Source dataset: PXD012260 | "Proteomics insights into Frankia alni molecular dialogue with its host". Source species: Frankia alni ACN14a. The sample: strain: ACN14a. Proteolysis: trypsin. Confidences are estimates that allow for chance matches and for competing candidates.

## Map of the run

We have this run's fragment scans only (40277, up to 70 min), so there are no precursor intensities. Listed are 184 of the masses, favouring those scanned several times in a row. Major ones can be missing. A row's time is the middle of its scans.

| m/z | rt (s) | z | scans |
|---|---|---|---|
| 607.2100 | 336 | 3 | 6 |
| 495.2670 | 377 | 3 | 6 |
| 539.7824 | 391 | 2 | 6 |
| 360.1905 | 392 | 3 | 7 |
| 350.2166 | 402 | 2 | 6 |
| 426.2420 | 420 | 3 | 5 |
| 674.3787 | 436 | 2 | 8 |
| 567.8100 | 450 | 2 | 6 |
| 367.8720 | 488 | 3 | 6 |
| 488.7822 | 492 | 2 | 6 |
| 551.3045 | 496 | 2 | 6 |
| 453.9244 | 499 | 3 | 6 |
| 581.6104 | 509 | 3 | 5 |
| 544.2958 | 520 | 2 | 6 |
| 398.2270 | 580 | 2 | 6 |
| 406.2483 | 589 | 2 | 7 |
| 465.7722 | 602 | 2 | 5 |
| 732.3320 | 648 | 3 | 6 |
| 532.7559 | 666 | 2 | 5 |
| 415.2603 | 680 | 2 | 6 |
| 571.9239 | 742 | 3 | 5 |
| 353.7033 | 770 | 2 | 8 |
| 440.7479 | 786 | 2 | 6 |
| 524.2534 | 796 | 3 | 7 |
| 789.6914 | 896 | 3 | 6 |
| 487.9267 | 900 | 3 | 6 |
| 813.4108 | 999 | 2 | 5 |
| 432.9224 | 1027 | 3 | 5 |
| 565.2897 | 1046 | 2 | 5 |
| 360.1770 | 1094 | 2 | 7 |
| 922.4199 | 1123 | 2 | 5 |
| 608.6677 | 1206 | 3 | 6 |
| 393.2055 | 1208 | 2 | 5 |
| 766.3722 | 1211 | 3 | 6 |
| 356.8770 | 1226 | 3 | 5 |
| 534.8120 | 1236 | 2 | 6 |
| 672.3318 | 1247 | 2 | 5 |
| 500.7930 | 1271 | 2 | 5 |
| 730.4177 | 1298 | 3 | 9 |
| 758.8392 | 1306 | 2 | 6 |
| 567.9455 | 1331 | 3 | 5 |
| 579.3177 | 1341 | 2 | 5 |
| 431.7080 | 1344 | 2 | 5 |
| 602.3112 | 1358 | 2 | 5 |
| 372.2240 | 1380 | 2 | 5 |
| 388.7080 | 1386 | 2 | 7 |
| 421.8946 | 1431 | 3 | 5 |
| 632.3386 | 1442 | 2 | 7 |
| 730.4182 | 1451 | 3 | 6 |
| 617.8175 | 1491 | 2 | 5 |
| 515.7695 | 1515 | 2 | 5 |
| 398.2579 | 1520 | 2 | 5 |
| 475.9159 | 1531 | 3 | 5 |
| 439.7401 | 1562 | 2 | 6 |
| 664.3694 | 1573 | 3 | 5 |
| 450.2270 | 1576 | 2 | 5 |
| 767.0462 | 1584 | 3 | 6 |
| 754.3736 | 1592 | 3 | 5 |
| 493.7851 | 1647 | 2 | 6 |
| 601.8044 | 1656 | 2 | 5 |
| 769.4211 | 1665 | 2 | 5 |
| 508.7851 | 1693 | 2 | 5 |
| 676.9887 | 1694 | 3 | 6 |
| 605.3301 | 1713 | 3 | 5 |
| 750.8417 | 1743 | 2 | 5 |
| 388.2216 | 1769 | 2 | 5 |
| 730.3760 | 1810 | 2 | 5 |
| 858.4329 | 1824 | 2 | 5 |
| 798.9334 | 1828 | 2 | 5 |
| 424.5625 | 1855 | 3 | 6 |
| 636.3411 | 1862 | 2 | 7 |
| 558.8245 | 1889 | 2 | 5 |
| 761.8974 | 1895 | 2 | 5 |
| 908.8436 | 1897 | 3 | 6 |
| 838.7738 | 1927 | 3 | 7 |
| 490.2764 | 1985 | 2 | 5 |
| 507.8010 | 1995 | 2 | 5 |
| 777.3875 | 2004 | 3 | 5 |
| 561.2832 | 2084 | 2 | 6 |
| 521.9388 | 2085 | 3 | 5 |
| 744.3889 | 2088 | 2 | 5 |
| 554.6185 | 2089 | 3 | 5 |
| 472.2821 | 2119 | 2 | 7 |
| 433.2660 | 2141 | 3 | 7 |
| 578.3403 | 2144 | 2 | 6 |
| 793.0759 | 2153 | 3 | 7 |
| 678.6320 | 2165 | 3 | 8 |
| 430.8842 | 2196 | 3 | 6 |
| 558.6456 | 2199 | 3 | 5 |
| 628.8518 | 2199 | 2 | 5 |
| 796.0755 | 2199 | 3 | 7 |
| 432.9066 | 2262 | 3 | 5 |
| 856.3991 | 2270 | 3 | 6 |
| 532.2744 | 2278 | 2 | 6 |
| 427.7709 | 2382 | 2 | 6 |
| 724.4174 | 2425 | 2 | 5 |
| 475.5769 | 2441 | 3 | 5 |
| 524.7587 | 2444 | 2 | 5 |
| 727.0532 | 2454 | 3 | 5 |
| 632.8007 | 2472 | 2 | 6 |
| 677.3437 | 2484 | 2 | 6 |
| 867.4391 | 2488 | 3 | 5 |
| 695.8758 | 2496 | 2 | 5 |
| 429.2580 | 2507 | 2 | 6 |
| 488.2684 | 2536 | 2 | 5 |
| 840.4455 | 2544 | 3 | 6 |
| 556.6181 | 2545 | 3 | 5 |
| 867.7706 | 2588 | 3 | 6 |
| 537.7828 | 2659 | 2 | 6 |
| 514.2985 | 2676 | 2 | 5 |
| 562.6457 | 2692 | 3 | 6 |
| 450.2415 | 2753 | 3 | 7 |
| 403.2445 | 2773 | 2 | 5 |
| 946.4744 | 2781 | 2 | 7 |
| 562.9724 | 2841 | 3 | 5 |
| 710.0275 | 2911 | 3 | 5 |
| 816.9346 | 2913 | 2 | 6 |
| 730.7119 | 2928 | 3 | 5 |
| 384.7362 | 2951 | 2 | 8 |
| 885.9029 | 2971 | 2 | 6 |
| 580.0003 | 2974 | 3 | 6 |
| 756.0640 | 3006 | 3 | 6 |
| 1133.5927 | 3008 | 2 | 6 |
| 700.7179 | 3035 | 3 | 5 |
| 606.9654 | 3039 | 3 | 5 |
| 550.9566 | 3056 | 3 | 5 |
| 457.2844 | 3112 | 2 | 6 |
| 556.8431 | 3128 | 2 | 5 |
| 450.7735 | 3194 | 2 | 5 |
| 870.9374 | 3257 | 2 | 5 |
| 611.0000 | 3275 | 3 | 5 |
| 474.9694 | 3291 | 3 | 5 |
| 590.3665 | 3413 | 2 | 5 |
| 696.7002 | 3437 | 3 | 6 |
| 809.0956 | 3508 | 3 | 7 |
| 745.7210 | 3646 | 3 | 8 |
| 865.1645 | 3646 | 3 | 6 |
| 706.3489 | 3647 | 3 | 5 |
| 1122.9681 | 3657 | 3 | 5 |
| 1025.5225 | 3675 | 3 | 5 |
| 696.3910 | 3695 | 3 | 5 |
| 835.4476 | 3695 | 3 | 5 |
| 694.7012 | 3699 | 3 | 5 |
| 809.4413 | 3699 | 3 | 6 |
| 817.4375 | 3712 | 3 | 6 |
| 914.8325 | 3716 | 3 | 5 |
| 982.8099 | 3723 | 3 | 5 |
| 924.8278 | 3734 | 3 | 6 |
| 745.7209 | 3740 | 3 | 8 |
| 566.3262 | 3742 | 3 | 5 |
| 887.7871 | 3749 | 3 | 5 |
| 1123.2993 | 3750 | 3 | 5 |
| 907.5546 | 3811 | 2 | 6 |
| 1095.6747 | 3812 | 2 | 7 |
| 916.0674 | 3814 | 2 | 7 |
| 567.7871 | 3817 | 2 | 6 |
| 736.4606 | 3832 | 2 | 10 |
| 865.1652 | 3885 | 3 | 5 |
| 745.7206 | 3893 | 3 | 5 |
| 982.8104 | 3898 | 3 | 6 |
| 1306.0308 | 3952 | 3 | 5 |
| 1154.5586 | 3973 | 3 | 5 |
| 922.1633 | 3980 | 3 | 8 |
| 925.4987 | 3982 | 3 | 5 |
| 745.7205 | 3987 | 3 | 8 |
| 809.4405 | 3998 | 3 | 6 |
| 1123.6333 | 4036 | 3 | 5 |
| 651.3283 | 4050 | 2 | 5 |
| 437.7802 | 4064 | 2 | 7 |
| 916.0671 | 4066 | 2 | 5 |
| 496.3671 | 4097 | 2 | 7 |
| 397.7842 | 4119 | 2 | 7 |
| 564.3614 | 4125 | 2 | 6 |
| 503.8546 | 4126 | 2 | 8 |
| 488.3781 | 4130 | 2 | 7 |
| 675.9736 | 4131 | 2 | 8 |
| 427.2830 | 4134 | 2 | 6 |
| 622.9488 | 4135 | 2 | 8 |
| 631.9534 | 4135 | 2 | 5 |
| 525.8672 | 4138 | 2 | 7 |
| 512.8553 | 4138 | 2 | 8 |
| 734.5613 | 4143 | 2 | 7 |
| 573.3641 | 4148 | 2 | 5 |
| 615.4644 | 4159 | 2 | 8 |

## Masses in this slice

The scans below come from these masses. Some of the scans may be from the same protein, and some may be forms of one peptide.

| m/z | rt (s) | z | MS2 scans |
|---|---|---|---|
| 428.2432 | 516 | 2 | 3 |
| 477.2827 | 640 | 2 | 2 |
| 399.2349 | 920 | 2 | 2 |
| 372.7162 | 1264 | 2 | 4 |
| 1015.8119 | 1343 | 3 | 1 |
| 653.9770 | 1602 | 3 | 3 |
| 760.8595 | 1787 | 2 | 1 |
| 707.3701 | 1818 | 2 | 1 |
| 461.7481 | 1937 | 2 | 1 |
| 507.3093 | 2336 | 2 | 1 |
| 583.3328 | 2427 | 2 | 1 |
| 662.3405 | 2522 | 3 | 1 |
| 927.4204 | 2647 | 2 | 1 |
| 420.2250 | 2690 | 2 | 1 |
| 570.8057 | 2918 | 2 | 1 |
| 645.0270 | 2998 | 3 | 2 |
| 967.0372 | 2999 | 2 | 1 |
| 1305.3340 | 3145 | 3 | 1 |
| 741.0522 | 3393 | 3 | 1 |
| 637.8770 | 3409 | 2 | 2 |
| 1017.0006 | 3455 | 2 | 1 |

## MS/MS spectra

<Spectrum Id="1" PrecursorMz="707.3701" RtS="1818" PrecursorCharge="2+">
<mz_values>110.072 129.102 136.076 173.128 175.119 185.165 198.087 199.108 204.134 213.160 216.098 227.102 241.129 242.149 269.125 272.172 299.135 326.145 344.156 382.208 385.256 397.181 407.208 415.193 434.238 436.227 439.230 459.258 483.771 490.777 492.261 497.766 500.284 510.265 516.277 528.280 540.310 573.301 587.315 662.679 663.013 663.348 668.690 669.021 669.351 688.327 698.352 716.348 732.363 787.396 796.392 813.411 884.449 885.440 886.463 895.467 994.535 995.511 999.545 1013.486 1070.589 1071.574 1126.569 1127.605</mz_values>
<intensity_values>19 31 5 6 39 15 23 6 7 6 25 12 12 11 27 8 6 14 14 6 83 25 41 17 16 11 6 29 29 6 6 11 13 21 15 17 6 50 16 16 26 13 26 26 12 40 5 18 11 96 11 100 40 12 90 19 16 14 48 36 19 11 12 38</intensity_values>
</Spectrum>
Peaks accounted for: 204.134 y2 +GK, 459.258 y5 +PGT, 516.277 y6 +G, 573.301 y7 +G, 688.327 y8 +D, 787.396 y9 +V, 886.463 y10 +V, 999.545 y11 +L, 1070.589 y12 +A, 1127.605 y13 +G, 216.098 b3 +AGS, 344.156 b5 +AG, 415.193 b6 +A, 528.280 b7 +L, 129.102 y1-H2O, 198.087 b3-H2O, 269.125 b4-H2O, 326.145 b5-H2O, 397.181 b6-H2O, 510.265 b7-H2O, 500.284 a7, 185.165 int LV-CO, 213.160 int LV, 242.149 int GAL
ID: AGSAGALVVDGGPGTGK
Match confidence: 99%
Next best: none

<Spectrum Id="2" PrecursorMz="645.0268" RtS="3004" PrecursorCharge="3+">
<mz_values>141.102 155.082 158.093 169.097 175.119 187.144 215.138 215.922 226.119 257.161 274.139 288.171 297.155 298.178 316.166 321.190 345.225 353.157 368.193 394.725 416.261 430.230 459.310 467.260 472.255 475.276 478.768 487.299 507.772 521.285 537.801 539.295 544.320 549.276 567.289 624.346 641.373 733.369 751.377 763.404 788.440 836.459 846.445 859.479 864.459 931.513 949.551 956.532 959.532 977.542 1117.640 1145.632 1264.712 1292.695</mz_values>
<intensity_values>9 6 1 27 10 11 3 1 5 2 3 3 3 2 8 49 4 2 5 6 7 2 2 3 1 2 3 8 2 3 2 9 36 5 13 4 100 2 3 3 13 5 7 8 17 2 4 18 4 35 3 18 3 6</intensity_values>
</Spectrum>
Peaks accounted for: 175.119 y1 +R, 345.225 y3 +AV, 416.261 y4 +A, 487.299 y5 +A, 544.320 y6 +G, 641.373 y7 +P, 321.190 y7++, 788.440 y8 +F, 394.725 y8++, 859.479 y9 +A, 956.532 y10 +P, 478.768 y10++, 215.138 b2 +TI, 430.230 b4 +NT, 567.289 b5 +H, 751.377 b7 +PS, 864.459 b8 +L, 977.542 b9 +L, 537.801 b10++ +P, 1145.632 b11 +A, 1292.695 b12 +F, 158.093 y1-NH3, 257.161 y2-NH3, 624.346 y7-NH3, 549.276 b5-H2O, 733.369 b7-H2O, 846.445 b8-H2O, 959.532 b9-H2O, 187.144 a2, 539.295 a5, 836.459 a8, 949.551 a9, 1117.640 a11, 1264.712 a12, 141.102 int PA-CO, 155.082 int PG, 169.097 int PA, 226.119 int PGA, 297.155 int PGAA, 298.178 int PSL, 316.166 int PAF, 353.157 int NTH, 368.193 int PGAAA, 467.260 int PGAAAV
ID: TINTHPSLLPAFPGAAAVR
Match confidence: 99%
Next best: none

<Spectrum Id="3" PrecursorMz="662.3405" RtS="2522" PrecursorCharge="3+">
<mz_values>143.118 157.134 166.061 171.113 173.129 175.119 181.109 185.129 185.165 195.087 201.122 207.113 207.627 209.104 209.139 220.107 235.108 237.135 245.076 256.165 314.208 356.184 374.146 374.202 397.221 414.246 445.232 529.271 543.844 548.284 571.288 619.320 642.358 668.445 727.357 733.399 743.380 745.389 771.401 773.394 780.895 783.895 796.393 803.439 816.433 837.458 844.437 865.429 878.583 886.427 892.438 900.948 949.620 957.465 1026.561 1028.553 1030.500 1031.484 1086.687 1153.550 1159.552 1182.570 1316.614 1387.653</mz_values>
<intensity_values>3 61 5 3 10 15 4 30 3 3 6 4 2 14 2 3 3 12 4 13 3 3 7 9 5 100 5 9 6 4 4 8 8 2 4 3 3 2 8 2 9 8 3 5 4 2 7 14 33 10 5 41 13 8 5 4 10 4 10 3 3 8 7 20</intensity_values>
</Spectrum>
Peaks accounted for: 175.119 y1 +R, 414.246 y4 +PAA, 207.627 y4++, 529.271 y5 +D, 642.358 y6 +L, 771.401 y7 +E, 886.427 y8 +D, 957.465 y9 +A, 1182.570 y11 +PQ, 727.357 y13++ +RD, 783.895 y14++ +L, 865.429 y15++ +Y, 900.948 y16++ +A, 185.129 b2 +AI, 256.165 b3 +A, 803.439 b7, 1028.553 b9 +PQ, 397.221 y4-NH3, 892.438 y16-NH3++, 157.134 a2, 207.113 int AY-CO, 235.108 int AY, 245.076 int DE, 548.284 int YLRD
ID: AIAYLRDPQADELDPAAR
Match confidence: 99%
Next best: none

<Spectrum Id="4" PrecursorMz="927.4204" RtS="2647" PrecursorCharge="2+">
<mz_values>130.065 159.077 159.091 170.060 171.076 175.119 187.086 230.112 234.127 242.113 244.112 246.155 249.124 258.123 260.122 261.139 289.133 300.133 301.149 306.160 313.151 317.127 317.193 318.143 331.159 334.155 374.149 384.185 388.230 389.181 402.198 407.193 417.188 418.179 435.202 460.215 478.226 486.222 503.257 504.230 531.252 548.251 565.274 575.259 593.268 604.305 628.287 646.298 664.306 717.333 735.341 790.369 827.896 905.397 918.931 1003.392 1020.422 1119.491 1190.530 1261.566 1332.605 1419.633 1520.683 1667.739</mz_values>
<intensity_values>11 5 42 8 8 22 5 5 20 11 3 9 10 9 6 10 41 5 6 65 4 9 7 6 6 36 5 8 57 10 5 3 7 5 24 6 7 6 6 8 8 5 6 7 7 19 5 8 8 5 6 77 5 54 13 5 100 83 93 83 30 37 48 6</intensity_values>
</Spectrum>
Peaks accounted for: 175.119 y1 +R, 246.155 y2 +A, 317.193 y3 +A, 388.230 y4 +A, 503.257 y5 +D, 604.305 y6 +T, 790.369 y8 +GE, 905.397 y9 +D, 1020.422 y10 +D, 1119.491 y11 +V, 1190.530 y12 +A, 1261.566 y13 +A, 1332.605 y14 +A, 1419.633 y15 +S, 1520.683 y16 +T, 1667.739 y17 +F, 334.155 b2 +WF, 435.202 b3 +T, 593.268 b5 +SA, 664.306 b6 +A, 735.341 b7 +A, 1003.392 y10-NH3, 417.188 b3-H2O, 504.230 b4-H2O, 575.259 b5-H2O, 646.298 b6-H2O, 717.333 b7-H2O, 306.160 a2, 565.274 a5, 159.077 int SA, 230.112 int SAA, 242.113 int TSA-H2O, 249.124 int FT, 260.122 int TSA, 301.149 int SAAA, 331.159 int TSAA, 407.193 int FTSA, 159.091 W immonium
ID: WFTSAAAVDDGETDAAAR
Match confidence: 99%
Next best: none

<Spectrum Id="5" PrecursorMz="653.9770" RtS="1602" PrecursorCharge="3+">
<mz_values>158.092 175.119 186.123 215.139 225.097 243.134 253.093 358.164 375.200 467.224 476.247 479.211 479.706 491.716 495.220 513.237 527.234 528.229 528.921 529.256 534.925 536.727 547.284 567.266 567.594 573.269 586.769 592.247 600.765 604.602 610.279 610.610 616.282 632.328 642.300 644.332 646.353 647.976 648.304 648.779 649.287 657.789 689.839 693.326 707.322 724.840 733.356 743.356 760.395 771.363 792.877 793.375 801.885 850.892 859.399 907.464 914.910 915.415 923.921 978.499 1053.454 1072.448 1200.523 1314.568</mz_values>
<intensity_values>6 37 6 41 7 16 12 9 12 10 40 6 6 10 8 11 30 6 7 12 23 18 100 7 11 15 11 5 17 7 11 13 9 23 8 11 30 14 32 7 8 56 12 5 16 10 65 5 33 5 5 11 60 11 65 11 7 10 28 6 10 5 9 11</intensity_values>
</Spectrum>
Peaks accounted for: 175.119 y1 +R, 375.200 y3 +AE, 476.247 y4 +T, 547.284 y5 +A, 646.353 y6 +V, 760.395 y7 +N, 907.464 y8 +F, 978.499 y9 +A, 632.328 y11++ +RE, 689.839 y12++ +D, 733.356 y13++ +S, 801.885 y14++ +H, 534.925 y14+++, 859.399 y15++ +D, 573.269 y15+++, 923.921 y16++ +E, 616.282 y16+++, 243.134 b2 +LE, 358.164 b3 +D, 495.220 b4 +H, 491.716 b8++, 1053.454 b9 +A, 527.234 b9++, 1200.523 b10 +F, 600.765 b10++, 1314.568 b11 +N, 657.789 b11++, 707.322 b12++ +V, 158.092 y1-NH3, 724.840 y13-NH3++, 792.877 y14-H2O++, 850.892 y15-NH3++, 914.910 y16-H2O++, 648.779 b11-H2O++, 215.139 a2, 467.224 a4, 647.976 p-H2O+++, 648.304 p-NH3+++, 225.097 int HS, 253.093 int DH, 915.415 y16-H2O++ M+1
ID: LEDHSDREAFNVATAER
Match confidence: 99%
Next best: none

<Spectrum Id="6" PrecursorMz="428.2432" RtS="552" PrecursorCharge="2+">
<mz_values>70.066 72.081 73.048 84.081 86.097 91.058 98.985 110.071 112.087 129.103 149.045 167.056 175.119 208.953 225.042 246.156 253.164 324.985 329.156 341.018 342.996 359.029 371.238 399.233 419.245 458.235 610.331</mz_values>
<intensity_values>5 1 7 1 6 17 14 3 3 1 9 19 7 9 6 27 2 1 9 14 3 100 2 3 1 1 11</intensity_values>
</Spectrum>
Peaks accounted for: 175.119 y1 +R, 246.156 y2 +A, 458.235 y4 +PD, 610.331 b5, 419.245 p-H2O++, 70.066 P immonium, 86.097 L/I immonium, 112.087 R-NH3 immonium
ID: LQRPDAR
Match confidence: 55%
Next best: none

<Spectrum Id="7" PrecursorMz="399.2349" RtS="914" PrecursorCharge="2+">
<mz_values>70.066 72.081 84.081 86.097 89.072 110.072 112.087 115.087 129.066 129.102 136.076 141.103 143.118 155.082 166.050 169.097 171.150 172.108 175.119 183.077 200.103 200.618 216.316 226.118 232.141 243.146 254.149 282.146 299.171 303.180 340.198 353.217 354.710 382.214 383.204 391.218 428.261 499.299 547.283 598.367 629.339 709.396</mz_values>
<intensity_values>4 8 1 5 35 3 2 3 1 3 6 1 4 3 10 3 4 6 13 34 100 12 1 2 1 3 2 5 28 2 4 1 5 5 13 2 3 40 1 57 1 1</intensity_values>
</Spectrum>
Peaks accounted for: 175.119 y1 +R, 232.141 y2 +G, 303.180 y3 +A, 200.618 y4++ +P, 499.299 y5 +V, 598.367 y6 +V, 200.103 b2 +AQ, 299.171 b3 +V, 383.204 y4-NH3, 709.396 y7-NH3, 183.077 b2-NH3, 282.146 b3-NH3, 172.108 a2, 129.066 int AG, 141.103 int PA-CO, 169.097 int PA, 226.118 int PAG, 70.066 P immonium, 72.081 V immonium, 112.087 R-NH3 immonium
ID: AQVVPAGR
Match confidence: 99%
Next best: none

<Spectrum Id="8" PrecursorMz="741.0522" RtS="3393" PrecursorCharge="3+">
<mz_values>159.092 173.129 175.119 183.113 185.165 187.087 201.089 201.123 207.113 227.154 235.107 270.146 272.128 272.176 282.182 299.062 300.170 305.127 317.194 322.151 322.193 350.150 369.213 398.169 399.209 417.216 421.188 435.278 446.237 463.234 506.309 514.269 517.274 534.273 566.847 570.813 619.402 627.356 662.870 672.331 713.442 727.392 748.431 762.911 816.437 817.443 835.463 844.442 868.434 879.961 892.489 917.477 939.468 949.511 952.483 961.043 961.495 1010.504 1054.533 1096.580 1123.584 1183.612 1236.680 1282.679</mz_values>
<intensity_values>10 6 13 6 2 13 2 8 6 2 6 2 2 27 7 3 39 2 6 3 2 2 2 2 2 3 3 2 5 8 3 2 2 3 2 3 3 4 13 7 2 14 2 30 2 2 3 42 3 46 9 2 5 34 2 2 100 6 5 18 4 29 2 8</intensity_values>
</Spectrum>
Peaks accounted for: 175.119 y1 +R, 317.194 y3 +AA, 446.237 y4 +E, 672.331 y6 +PE, 514.269 y10++, 570.813 y11++ +L, 627.356 y12++ +L, 662.870 y13++ +A, 727.392 y14++ +E, 762.911 y15++ +A, 844.442 y16++ +Y, 879.961 y17++ +A, 961.495 y18++ +Y, 1054.533 y19++ +W, 300.170 b2 +LW, 463.234 b3 +Y, 534.273 b4 +A, 868.434 y8-NH3, 939.468 y9-NH3, 1010.504 y10-NH3, 1123.584 y11-NH3, 1236.680 y12-NH3, 952.483 y18-H2O++, 272.176 a2, 201.089 int AE, 207.113 int YA-CO, 235.107 int YA, 350.150 int WY, 398.169 int YAY, 421.188 int WYA, 159.092 W immonium
ID: LWYAYAEALLAAGRPEEAAR
Match confidence: 99%
Next best: none
Apparently also in the isolation window: VTVSFGGSELAIFR, 2+, precursor 741.90. Ions: 201.123 b2, 506.309 y4, 748.431 y6, 835.463 y7, 892.489 y8, 949.511 y9, 1096.580 y10, 1183.612 y11, 1282.679 y12

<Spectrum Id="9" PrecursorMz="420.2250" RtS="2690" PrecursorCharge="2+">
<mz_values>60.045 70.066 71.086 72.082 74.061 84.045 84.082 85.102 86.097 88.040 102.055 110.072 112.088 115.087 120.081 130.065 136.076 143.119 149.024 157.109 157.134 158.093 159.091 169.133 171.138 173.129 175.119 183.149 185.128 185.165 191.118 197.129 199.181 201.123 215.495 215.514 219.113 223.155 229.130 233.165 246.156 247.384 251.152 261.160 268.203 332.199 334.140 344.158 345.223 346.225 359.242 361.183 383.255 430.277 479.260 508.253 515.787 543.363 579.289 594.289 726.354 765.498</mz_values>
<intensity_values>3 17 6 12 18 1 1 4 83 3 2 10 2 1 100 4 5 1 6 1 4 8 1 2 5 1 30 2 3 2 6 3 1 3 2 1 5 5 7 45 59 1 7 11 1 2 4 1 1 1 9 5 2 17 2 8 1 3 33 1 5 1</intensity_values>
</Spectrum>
Peaks accounted for: no ion series assigned
ID: none found

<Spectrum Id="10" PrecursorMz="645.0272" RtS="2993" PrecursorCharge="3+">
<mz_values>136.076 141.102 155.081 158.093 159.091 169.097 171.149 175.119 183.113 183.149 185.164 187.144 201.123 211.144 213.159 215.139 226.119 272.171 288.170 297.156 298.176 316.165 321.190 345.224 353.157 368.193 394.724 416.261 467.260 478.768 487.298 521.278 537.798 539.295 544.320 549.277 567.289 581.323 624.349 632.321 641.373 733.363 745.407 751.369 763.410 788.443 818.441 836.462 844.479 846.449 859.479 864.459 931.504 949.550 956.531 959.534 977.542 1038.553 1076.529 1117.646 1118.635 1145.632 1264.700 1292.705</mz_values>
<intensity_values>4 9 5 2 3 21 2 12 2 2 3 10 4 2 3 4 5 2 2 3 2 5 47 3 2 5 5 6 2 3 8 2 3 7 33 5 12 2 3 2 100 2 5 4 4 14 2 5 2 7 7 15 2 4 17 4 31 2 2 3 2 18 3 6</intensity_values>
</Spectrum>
The same precursor as scan 2 and at about the same time. Recurring here: scan 2's y6, y7, y7++, y8, y8++, y9, y10 and y10++.
Peaks accounted for: 175.119 y1 +R, 345.224 y3 +AV, 416.261 y4 +A, 487.298 y5 +A, 544.320 y6 +G, 641.373 y7 +P, 321.190 y7++, 788.443 y8 +F, 394.724 y8++, 859.479 y9 +A, 956.531 y10 +P, 478.768 y10++, 215.139 b2 +TI, 567.289 b5 +NTH, 751.369 b7 +PS, 864.459 b8 +L, 977.542 b9 +L, 537.798 b10++ +P, 1145.632 b11 +A, 1292.705 b12 +F, 158.093 y1-NH3, 624.349 y7-NH3, 549.277 b5-H2O, 733.363 b7-H2O, 846.449 b8-H2O, 959.534 b9-H2O, 187.144 a2, 539.295 a5, 836.462 a8, 949.550 a9, 1264.700 a12, 141.102 int PA-CO, 155.081 int PG, 169.097 int PA, 183.113 int SL-H2O, 183.149 int LP-CO, 201.123 int SL, 211.144 int LP, 226.119 int PGA, 297.156 int PGAA, 298.176 int PSL, 316.165 int PAF, 353.157 int NTH, 368.193 int PGAAA, 467.260 int PGAAAV
ID: TINTHPSLLPAFPGAAAVR
Match confidence: 99%
Next best: none

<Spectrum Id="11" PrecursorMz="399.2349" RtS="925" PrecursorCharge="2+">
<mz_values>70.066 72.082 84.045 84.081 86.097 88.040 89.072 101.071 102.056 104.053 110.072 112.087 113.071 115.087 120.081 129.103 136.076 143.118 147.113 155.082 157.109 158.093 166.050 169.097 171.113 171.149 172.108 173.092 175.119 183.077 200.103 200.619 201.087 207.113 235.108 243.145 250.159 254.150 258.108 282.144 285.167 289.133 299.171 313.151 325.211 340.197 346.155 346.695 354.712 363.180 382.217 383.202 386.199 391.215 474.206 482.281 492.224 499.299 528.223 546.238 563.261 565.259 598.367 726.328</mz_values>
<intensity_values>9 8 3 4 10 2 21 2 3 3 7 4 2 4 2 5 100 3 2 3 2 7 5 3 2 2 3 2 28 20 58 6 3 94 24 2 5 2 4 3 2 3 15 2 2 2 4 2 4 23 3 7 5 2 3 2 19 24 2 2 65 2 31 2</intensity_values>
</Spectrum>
The same precursor as scan 7 and at about the same time. Shared peaks include that scan's b2, b3, y1, y4++, y5 and y6.
Peaks accounted for: 175.119 y1 +R, 200.619 y4++ +PAG, 499.299 y5 +V, 598.367 y6 +V, 200.103 b2 +AQ, 299.171 b3 +V, 157.109 y1-H2O, 158.093 y1-NH3, 285.167 y3-H2O, 382.217 y4-H2O, 383.202 y4-NH3, 183.077 b2-NH3, 282.144 b3-NH3, 172.108 a2, 70.066 P immonium, 72.082 V immonium, 84.045 Q-NH3 immonium, 101.071 Q immonium, 112.087 R-NH3 immonium
ID: AQVVPAGR
Match confidence: 99%
Next best: none
Apparently also in the isolation window: AYAEGMR, 2+, precursor 399.18. Ions: 235.108 b2, 363.180 y3, 492.224 y4, 563.261 y5, 726.328 y6

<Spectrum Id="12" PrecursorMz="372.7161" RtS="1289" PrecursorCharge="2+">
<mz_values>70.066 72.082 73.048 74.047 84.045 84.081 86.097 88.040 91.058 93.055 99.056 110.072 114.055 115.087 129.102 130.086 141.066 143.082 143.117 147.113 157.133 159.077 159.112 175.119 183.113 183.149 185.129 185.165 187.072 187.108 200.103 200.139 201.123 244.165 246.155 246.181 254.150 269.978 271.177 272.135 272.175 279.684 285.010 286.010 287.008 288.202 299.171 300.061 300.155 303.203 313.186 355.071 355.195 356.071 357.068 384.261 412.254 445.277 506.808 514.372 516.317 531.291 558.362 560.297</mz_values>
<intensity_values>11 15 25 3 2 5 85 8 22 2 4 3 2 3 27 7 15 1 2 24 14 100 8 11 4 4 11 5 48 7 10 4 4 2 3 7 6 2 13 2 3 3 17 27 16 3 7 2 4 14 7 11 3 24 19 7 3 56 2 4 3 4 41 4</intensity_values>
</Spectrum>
Peaks accounted for: 147.113 y1 +K, 246.181 y2 +V, 303.203 y3 +G, 445.277 y5 +AA, 558.362 y6 +L, 279.684 y6++, 187.072 b2 +DA, 300.155 b3 +L, 129.102 y1-H2O, 130.086 y1-NH3, 88.040 a1, 159.077 a2, 115.087 int AA-CO, 143.082 int AA, 157.133 int AL-CO, 185.129 int AL, 200.103 int AAG, 299.171 int AAGV, 313.186 int LAAG, 72.082 V immonium, 84.081 K-NH3 immonium, 86.097 L/I immonium
ID: DALAAGVK
Match confidence: 99%
Next best: none

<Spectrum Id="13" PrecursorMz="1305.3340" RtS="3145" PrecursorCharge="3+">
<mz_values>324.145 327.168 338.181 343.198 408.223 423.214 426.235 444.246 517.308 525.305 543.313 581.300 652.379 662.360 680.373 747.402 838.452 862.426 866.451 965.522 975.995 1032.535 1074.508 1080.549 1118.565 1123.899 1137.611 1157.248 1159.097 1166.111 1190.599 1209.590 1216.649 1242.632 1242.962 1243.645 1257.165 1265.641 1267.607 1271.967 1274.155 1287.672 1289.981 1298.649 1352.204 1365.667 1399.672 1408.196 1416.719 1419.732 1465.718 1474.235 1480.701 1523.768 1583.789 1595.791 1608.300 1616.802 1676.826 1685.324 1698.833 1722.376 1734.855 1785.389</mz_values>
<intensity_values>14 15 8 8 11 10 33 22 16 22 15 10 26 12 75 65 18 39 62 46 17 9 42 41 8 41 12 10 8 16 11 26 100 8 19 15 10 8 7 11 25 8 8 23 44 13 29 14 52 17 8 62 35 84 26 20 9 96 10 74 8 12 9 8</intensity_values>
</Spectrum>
Peaks accounted for: 517.308 y4, 747.402 y6 +TE, 862.426 y7 +D, 1074.508 y9 +PD, 1399.672 y12 +PVE, 1595.791 y14 +PV, 975.995 y17++ +AQR, 1032.535 y18++ +I, 1137.611 y20++ +PI, 1166.111 y21++ +G, 1216.649 y22++ +T, 1274.155 y23++ +D, 1352.204 y25++ +GV, 1416.719 y26++ +E, 1474.235 y27++ +D, 1523.768 y28++ +V, 1616.802 y29++ +W, 1685.324 y30++ +H, 1734.855 y31++ +V, 1785.389 y32++ +T, 1242.632 y34+++ +GV, 343.198 b4, 444.246 b5 +T, 543.313 b6 +V, 680.373 b7 +H, 866.451 b8 +W, 965.522 b9 +V, 1080.549 b10 +D, 1209.590 b11 +E, 1365.667 b13 +GV, 1480.701 b14 +D, 1159.097 b22++, 1257.165 b24++ +PV, 1419.732 b27++ +PVE, 1265.641 y23-NH3++, 1408.196 y26-NH3++, 1465.718 y27-NH3++, 1608.300 y29-NH3++, 1676.826 y30-NH3++, 426.235 b5-H2O, 525.305 b6-H2O, 662.360 b7-H2O, 652.379 a7, 838.452 a8, 1298.649 p-H2O+++, 324.145 int HW, 338.181 int TVH, 423.214 int VHW, 1242.962 y34+++ M+1
ID: VSGVTVHWVDEGVDTGPIIAQRPVPVEPDDTEQTLR as its M+2 isotope
Match confidence: 99%
Next best: none

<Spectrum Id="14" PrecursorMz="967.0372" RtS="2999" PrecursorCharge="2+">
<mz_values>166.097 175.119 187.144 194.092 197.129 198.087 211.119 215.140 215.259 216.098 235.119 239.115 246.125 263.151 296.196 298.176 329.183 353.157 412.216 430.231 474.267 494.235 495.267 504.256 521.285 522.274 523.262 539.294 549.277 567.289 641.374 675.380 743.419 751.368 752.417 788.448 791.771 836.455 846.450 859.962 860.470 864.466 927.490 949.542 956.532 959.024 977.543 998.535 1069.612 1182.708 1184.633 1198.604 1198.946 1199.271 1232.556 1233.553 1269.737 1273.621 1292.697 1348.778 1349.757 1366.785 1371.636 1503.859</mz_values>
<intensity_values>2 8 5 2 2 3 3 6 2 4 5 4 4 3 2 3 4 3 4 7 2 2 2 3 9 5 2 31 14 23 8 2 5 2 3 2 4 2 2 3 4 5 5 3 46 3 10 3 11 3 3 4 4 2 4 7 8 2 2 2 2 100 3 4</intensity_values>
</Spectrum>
Same neutral mass as scan 10, in a different charge state and at about the same time. Recurring here: scan 10's b7, b8, b9, b12, y1, y7, y8 and y10.
Peaks accounted for: 175.119 y1 +R, 641.374 y7, 788.448 y8 +F, 956.532 y10 +PA, 1069.612 y11 +L, 1182.708 y12 +L, 1269.737 y13 +S, 1366.785 y14 +P, 1503.859 y15 +H, 752.417 y15++, 859.962 y17++ +NT, 215.140 b2 +TI, 329.183 b3 +N, 430.231 b4 +T, 567.289 b5 +H, 751.368 b7 +PS, 864.466 b8 +L, 977.543 b9 +L, 1292.697 b12 +PAF, 1348.778 y14-H2O, 1349.757 y14-NH3, 675.380 y14-NH3++, 743.419 y15-H2O++, 197.129 b2-H2O, 412.216 b4-H2O, 549.277 b5-H2O, 846.450 b8-H2O, 187.144 a2, 539.294 a5, 949.542 a9, 198.087 int NT-H2O, 211.119 int TH-CO, 216.098 int NT, 235.119 int HP, 239.115 int TH, 298.176 int PSL, 353.157 int NTH, 860.470 y17++ M+1
ID: TINTHPSLLPAFPGAAAVR
Match confidence: 99%
Next best: none

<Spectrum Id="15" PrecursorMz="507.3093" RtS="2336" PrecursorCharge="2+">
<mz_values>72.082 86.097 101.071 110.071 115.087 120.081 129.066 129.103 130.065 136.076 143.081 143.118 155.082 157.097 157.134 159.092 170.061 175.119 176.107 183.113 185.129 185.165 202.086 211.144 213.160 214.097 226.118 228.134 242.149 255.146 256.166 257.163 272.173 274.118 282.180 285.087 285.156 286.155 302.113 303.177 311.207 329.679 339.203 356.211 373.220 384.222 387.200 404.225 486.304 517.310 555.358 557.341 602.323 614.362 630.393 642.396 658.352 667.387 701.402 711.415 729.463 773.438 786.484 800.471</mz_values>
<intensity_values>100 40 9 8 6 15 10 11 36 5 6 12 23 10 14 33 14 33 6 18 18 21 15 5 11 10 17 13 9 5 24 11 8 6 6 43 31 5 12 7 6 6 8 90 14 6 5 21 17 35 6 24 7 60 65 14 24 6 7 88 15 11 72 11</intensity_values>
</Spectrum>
Peaks accounted for: 175.119 y1 +R, 303.177 y2 +Q, 404.225 y3 +T, 517.310 y4 +L, 630.393 y5 +L, 729.463 y6 +V, 786.484 y7 +G, 129.066 b2 +GA, 228.134 b3 +V, 285.156 b4 +G, 384.222 b5 +V, 286.155 y2-NH3, 387.200 y3-NH3, 101.071 a2, 257.163 a4, 256.166 int VGV, 72.082 V immonium, 86.097 L/I immonium
ID: GAVGVLLTQR
Match confidence: 99%
Next best: none
Apparently also in the isolation window: WDPGAITPR, 2+, precursor 506.76. Ions: 272.173 y2, 302.113 b2, 373.220 y3, 486.304 y4, 557.341 y5, 614.362 y6, 711.415 y7

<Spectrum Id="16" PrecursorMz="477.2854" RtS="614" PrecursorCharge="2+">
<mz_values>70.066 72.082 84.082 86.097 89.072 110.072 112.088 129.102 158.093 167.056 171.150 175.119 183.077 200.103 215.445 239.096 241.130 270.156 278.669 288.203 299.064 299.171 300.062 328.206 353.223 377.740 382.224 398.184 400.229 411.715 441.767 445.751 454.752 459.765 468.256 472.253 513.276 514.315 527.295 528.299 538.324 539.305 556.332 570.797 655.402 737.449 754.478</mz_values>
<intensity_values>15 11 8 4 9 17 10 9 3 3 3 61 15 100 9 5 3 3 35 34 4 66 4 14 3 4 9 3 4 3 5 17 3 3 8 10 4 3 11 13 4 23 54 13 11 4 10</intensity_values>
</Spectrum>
Relative to scan 7, the neutral mass is about 156.10 Da heavier. The peaks in common include scan 7's b2, b3 and y1. Shifted by that mass, divided by the ion's charge: scan 7's y4++ to 278.669 (y5++ here), y5 to 655.402 (y6 here), y6 to 754.478 (y7 here).
Peaks accounted for: 175.119 y1 +R, 556.332 y5, 278.669 y5++, 655.402 y6 +V, 328.206 y6++, 754.478 y7 +V, 377.740 y7++, 441.767 y8++ +Q, 200.103 b2 +AQ, 299.171 b3 +V, 158.093 y1-NH3, 539.305 y5-NH3, 270.156 y5-NH3++, 737.449 y7-NH3, 183.077 b2-NH3, 70.066 P immonium, 72.082 V immonium, 112.088 R-NH3 immonium
ID: AQVVPAGRR
Match confidence: 99%
Next best: none

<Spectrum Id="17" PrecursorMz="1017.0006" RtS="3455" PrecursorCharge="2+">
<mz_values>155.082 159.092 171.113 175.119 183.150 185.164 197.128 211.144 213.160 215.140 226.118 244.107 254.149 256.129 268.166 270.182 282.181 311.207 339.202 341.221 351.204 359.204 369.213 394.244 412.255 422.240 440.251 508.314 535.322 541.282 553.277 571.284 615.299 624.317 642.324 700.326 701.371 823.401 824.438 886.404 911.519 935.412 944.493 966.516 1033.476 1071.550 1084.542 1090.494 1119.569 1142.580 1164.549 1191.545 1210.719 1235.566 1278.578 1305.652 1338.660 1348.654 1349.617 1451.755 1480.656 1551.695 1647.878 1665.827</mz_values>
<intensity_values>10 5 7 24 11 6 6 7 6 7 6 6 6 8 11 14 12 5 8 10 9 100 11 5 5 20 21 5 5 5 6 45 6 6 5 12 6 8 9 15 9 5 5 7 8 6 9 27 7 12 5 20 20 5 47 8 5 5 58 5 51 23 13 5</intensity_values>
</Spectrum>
Peaks accounted for: 175.119 y1 +R, 359.204 y3 +PS, 571.284 y5 +PD, 700.326 y6 +E, 886.404 y7 +W, 1033.476 y8 +F, 1090.494 y9 +G, 1191.545 y10 +T, 1278.578 y11 +S, 1349.617 y12 +A, 1480.656 y13 +M, 1551.695 y14 +A, 215.140 b2 +IT, 369.213 b4 +GP, 553.277 y5-H2O, 197.128 b2-H2O, 254.149 b3-H2O, 351.204 b4-H2O, 535.322 b6-H2O, 824.438 b9-H2O, 341.221 a4, 155.082 int GP, 183.150 int PL-CO, 211.144 int PL, 256.129 int TGP, 268.166 int GPL, 282.181 int PLA, 339.202 int GPLA, 159.092 W immonium
ID: ITGPLAMASTGFWEPDPSR
Match confidence: 90%
Next best: none

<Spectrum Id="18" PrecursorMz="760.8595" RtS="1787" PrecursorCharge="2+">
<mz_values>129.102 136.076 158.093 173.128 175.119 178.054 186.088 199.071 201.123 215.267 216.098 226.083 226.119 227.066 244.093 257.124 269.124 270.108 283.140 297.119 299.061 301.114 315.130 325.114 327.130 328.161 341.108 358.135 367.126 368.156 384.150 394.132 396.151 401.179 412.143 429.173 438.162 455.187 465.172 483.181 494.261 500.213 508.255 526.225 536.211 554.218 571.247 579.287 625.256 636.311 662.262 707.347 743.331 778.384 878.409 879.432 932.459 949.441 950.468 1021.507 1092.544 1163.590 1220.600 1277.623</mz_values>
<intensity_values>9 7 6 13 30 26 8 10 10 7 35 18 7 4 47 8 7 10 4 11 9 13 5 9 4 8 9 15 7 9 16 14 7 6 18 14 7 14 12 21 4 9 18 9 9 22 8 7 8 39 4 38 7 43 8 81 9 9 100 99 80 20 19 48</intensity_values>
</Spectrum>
Peaks accounted for: 175.119 y1 +R, 508.255 y4 +GFE, 579.287 y5 +A, 636.311 y6 +G, 707.347 y7 +A, 778.384 y8 +A, 879.432 y9 +T, 950.468 y10 +A, 1021.507 y11 +A, 1092.544 y12 +A, 1163.590 y13 +A, 1220.600 y14 +G, 1277.623 y15 +G, 244.093 b2 +NE, 301.114 b3 +G, 358.135 b4 +G, 429.173 b5 +A, 500.213 b6 +A, 571.247 b7 +A, 743.331 b9 +AT, 158.093 y1-NH3, 932.459 y10-H2O, 226.083 b2-H2O, 227.066 b2-NH3, 341.108 b4-NH3, 412.143 b5-NH3, 483.181 b6-NH3, 554.218 b7-NH3, 625.256 b8-NH3, 216.098 a2, 401.179 a5, 186.088 int GGA, 257.124 int GGAA, 315.130 int EGGA
ID: NEGGAAAATAAGAGFER
Match confidence: 99%
Next best: none

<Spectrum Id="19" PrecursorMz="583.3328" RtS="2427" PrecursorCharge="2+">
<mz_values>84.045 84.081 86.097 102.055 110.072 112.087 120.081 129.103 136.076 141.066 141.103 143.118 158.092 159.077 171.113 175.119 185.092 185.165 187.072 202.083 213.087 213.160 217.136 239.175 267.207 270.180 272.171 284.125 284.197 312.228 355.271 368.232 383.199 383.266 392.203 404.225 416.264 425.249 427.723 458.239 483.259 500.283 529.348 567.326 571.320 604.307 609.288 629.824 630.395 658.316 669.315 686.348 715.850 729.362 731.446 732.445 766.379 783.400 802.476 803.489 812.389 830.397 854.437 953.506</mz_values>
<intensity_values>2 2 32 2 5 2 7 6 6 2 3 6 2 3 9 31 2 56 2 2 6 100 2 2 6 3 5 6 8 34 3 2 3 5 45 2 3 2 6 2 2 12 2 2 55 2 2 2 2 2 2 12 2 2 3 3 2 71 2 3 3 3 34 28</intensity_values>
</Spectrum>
Peaks accounted for: 175.119 y1 +R, 500.283 y4 +PLD, 571.320 y5 +A, 686.348 y6 +D, 783.400 y7 +P, 392.203 y7++, 854.437 y8 +A, 427.723 y8++, 953.506 y9 +V, 213.160 b2 +VL, 312.228 b3 +V, 383.266 b4 +A, 158.092 y1-NH3, 483.259 y4-NH3, 669.315 y6-NH3, 766.379 y7-NH3, 383.199 y7-H2O++, 185.165 a2, 355.271 a4, 159.077 int DA-CO, 185.092 int PD-CO, 187.072 int DA, 213.087 int PD, 284.125 int APD, 284.197 int LVA, 609.288 int PDAPLD, 86.097 L/I immonium, 112.087 R-NH3 immonium
ID: VLVAPDAPLDR
Match confidence: 99%
Next best: none
Apparently also in the isolation window: AVRTDDATIATTLAVAR, 3+, precursor 582.32. Ions: 171.113 b2, 416.264 y4, 529.348 y5, 630.395 y6, 658.316 b6, 731.446 y7, 802.476 y8, 830.397 b8

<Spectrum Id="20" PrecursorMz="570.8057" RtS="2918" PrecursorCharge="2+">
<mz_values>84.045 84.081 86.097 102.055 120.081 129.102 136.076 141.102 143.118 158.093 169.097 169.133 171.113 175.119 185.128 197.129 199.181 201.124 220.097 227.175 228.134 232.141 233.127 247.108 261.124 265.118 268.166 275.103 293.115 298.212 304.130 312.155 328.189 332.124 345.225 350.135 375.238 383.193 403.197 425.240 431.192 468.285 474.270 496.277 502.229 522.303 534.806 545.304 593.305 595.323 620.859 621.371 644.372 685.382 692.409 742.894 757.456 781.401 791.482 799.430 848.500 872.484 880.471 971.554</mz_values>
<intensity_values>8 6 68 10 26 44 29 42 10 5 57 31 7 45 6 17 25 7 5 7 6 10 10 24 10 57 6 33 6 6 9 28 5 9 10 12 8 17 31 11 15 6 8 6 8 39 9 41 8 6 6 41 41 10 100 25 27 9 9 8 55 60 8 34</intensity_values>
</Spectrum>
Peaks accounted for: 175.119 y1 +R, 375.238 y3 +TV, 522.303 y4 +F, 621.371 y5 +V, 692.409 y6 +A, 791.482 y7 +V, 848.500 y8 +G, 293.115 b2 +EY, 350.135 b3 +G, 158.093 y1-NH3, 275.103 b2-H2O, 332.124 b3-H2O, 431.192 b4-H2O, 502.229 b5-H2O, 102.055 a1, 265.118 a2, 228.134 int GVA, 84.045 E-H2O immonium, 120.081 F immonium, 136.076 Y immonium
ID: EYGVAVFTVR
Match confidence: 99%
Next best: none
Apparently also in the isolation window: APVDLVAEVAR, 2+, precursor 570.32. Ions: 169.097 b2, 268.166 b3, 345.225 y3, 383.193 b4, 474.270 y4, 496.277 b5, 545.304 y5, 644.372 y6, 757.456 y7, 872.484 y8, 971.554 y9

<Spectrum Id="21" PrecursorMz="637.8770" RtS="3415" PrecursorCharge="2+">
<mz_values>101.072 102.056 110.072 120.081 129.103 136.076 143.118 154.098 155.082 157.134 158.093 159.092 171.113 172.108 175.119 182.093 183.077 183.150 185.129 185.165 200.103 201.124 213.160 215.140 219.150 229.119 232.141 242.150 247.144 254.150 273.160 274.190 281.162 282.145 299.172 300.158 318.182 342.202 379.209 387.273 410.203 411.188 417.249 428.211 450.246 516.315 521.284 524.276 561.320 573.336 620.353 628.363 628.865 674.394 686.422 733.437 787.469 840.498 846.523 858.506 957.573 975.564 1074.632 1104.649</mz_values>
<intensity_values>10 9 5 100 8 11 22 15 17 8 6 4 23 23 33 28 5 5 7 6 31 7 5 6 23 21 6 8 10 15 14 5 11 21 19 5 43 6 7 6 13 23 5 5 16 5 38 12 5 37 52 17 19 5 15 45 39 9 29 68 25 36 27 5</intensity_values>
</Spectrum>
Peaks accounted for: 175.119 y1 +R, 274.190 y2 +V, 387.273 y3 +I, 516.315 y4 +E, 573.336 y5 +G, 686.422 y6 +I, 787.469 y7 +T, 858.506 y8 +A, 957.573 y9 +V, 1104.649 y10 +F, 171.113 b2 +GL, 318.182 b3 +F, 417.249 b4 +V, 158.093 y1-NH3, 840.498 y8-H2O, 143.118 a2, 282.145 int IGE-H2O, 300.158 int IGE, 342.202 int EIV, 102.056 E immonium, 120.081 F immonium
ID: GLFVATIGEIVR
Match confidence: 99%
Next best: none

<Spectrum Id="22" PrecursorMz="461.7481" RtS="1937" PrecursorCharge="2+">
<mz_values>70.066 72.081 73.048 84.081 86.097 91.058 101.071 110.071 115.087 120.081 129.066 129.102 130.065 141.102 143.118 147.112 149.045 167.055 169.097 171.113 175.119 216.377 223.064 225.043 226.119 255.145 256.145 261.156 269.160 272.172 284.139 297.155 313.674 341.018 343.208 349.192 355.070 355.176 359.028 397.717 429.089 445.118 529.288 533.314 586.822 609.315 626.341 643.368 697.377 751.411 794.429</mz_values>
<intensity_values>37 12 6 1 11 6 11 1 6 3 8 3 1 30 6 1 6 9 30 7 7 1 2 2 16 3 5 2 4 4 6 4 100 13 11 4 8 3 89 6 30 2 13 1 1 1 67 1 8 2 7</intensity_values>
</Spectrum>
Peaks accounted for: 175.119 y1 +R, 272.172 y2 +P, 343.208 y3 +A, 529.288 y4 +W, 626.341 y5 +P, 313.674 y5++, 697.377 y6 +A, 349.192 y6++, 794.429 y7 +P, 397.717 y7++, 129.066 b2 +GA, 226.119 b3 +P, 297.155 b4 +A, 255.145 y2-NH3, 609.315 y5-NH3, 101.071 a2, 269.160 a4, 141.102 int AP-CO, 169.097 int AP, 256.145 int PW-CO, 284.139 int PW, 355.176 int APW, 70.066 P immonium
ID: GAPAPWAPR
Match confidence: 99%
Next best: none

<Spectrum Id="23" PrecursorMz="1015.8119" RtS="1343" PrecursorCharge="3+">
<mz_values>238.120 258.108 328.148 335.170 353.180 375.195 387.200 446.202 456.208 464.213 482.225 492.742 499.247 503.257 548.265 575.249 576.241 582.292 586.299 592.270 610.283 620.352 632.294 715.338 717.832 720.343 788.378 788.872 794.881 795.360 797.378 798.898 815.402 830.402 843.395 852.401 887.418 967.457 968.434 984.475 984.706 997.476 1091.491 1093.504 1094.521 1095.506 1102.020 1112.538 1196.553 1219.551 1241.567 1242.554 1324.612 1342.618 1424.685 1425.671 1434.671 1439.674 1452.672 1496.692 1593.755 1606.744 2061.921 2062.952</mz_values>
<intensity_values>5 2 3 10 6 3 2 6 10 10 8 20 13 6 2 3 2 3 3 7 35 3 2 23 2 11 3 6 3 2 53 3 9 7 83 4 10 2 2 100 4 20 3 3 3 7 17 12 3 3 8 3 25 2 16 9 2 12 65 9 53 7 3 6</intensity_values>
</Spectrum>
Peaks accounted for: 375.195 y3 +AER, 503.257 y4 +Q, 632.294 y5 +E, 830.402 y7 +PT, 887.418 y8 +G, 984.475 y9 +P, 492.742 y9++, 1112.538 y10 +Q, 1241.567 y11 +E, 1342.618 y12 +T, 1439.674 y13 +P, 720.343 y13++, 1496.692 y14 +G, 1593.755 y15 +P, 797.378 y15++, 1102.020 y21++, 387.200 b3 +RTE, 586.299 b5 +QA, 715.338 b6 +E, 843.395 b7 +Q, 997.476 b9 +PG, 499.247 b9++, 1094.521 b10 +P, 1324.612 b12 +TE, 1452.672 b13 +Q, 1606.744 b15 +PG, 852.401 b16++ +P, 967.457 b18++ +TE, 2061.921 b19 +Q, 1095.506 y10-NH3, 548.265 y10-NH3++, 788.378 y15-H2O++, 788.872 y15-NH3++, 1093.504 y21-NH3++, 1434.671 b13-H2O, 717.832 b13-H2O++, 794.881 b15-H2O++, 795.360 b15-NH3++, 815.402 a7, 1424.685 a13, 258.108 int EQ, 328.148 int PTE, 353.180 int PGPT, 456.208 int PTEQ, 482.225 int PGPTE, 610.283 int PGPTEQ
ID: RTEQAEQPGPTEQPGPTEQPGPTEQAER
Match confidence: 99%
Next best: none

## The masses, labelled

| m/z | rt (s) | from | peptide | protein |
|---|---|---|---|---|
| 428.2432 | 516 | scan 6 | LQRPDAR (uncertain) | Superfamily I DNA and RNA helicases (Q0RGD6), if the peptide is right |
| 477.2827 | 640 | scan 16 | AQVVPAGRR | purN |
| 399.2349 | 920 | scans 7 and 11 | AQVVPAGR | purN |
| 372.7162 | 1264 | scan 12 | DALAAGVK | purN |
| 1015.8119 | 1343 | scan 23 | RTEQAEQPGPTEQPGPTEQPGPTEQAER | Superfamily I DNA and RNA helicases (Q0RGD6) |
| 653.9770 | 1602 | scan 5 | LEDHSDREAFNVATAER | purN |
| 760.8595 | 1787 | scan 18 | NEGGAAAATAAGAGFER | Penicillin-binding protein (Q0RT02) |
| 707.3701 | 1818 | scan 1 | AGSAGALVVDGGPGTGK | Superfamily I DNA and RNA helicases (Q0RGD6) |
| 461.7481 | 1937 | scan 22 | GAPAPWAPR | Tetratrico peptide repeat group 5 domain-containing protein (Q0RFB6) |
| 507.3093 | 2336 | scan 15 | GAVGVLLTQR | Penicillin-binding protein (Q0RT02) |
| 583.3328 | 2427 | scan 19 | VLVAPDAPLDR | Penicillin-binding protein (Q0RT02) |
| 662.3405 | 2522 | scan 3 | AIAYLRDPQADELDPAAR | Tetratrico peptide repeat group 5 domain-containing protein (Q0RFB6) |
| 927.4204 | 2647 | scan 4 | WFTSAAAVDDGETDAAAR | Tetratrico peptide repeat group 5 domain-containing protein (Q0RFB6) |
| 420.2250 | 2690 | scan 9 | no label | - |
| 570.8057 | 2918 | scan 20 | EYGVAVFTVR | purN |
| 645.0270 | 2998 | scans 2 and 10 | TINTHPSLLPAFPGAAAVR | purN |
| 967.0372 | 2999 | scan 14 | TINTHPSLLPAFPGAAAVR | purN |
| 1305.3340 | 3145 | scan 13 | VSGVTVHWVDEGVDTGPIIAQRPVPVEPDDTEQTLR as its M+2 isotope | purN |
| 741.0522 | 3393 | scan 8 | LWYAYAEALLAAGRPEEAAR | Tetratrico peptide repeat group 5 domain-containing protein (Q0RFB6) |
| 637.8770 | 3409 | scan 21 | GLFVATIGEIVR | purN |
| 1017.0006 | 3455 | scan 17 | ITGPLAMASTGFWEPDPSR | Penicillin-binding protein (Q0RT02) |

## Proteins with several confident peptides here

- Scans 1 and 23: 2 peptides of Superfamily I DNA and RNA helicases (FRAAL4811, Q0RGD6). These scans cover residues 206-222 and 721-748 of its 751 residues. Scan 6 may belong here too.
- Scans 2, 5, 7, 10, 11, 12, 13, 14, 16, 20 and 21: 8 peptides of Phosphoribosylglycinamide formyltransferase (purN, Q0RRJ5). These scans cover residues 50-76, 104-166, 175-186 and 190-198 of its 223 residues.
- Scans 3, 4, 8 and 22: 4 peptides of Tetratrico peptide repeat group 5 domain-containing protein (FRAAL5190, Q0RFB6). These scans cover residues 119-136 and 168-214 of its 316 residues.
- Scans 15, 17, 18 and 19: 4 peptides of Penicillin-binding protein (FRAAL0627, Q0RT02). These scans cover residues 4-20, 111-121, 219-237 and 362-371 of its 391 residues.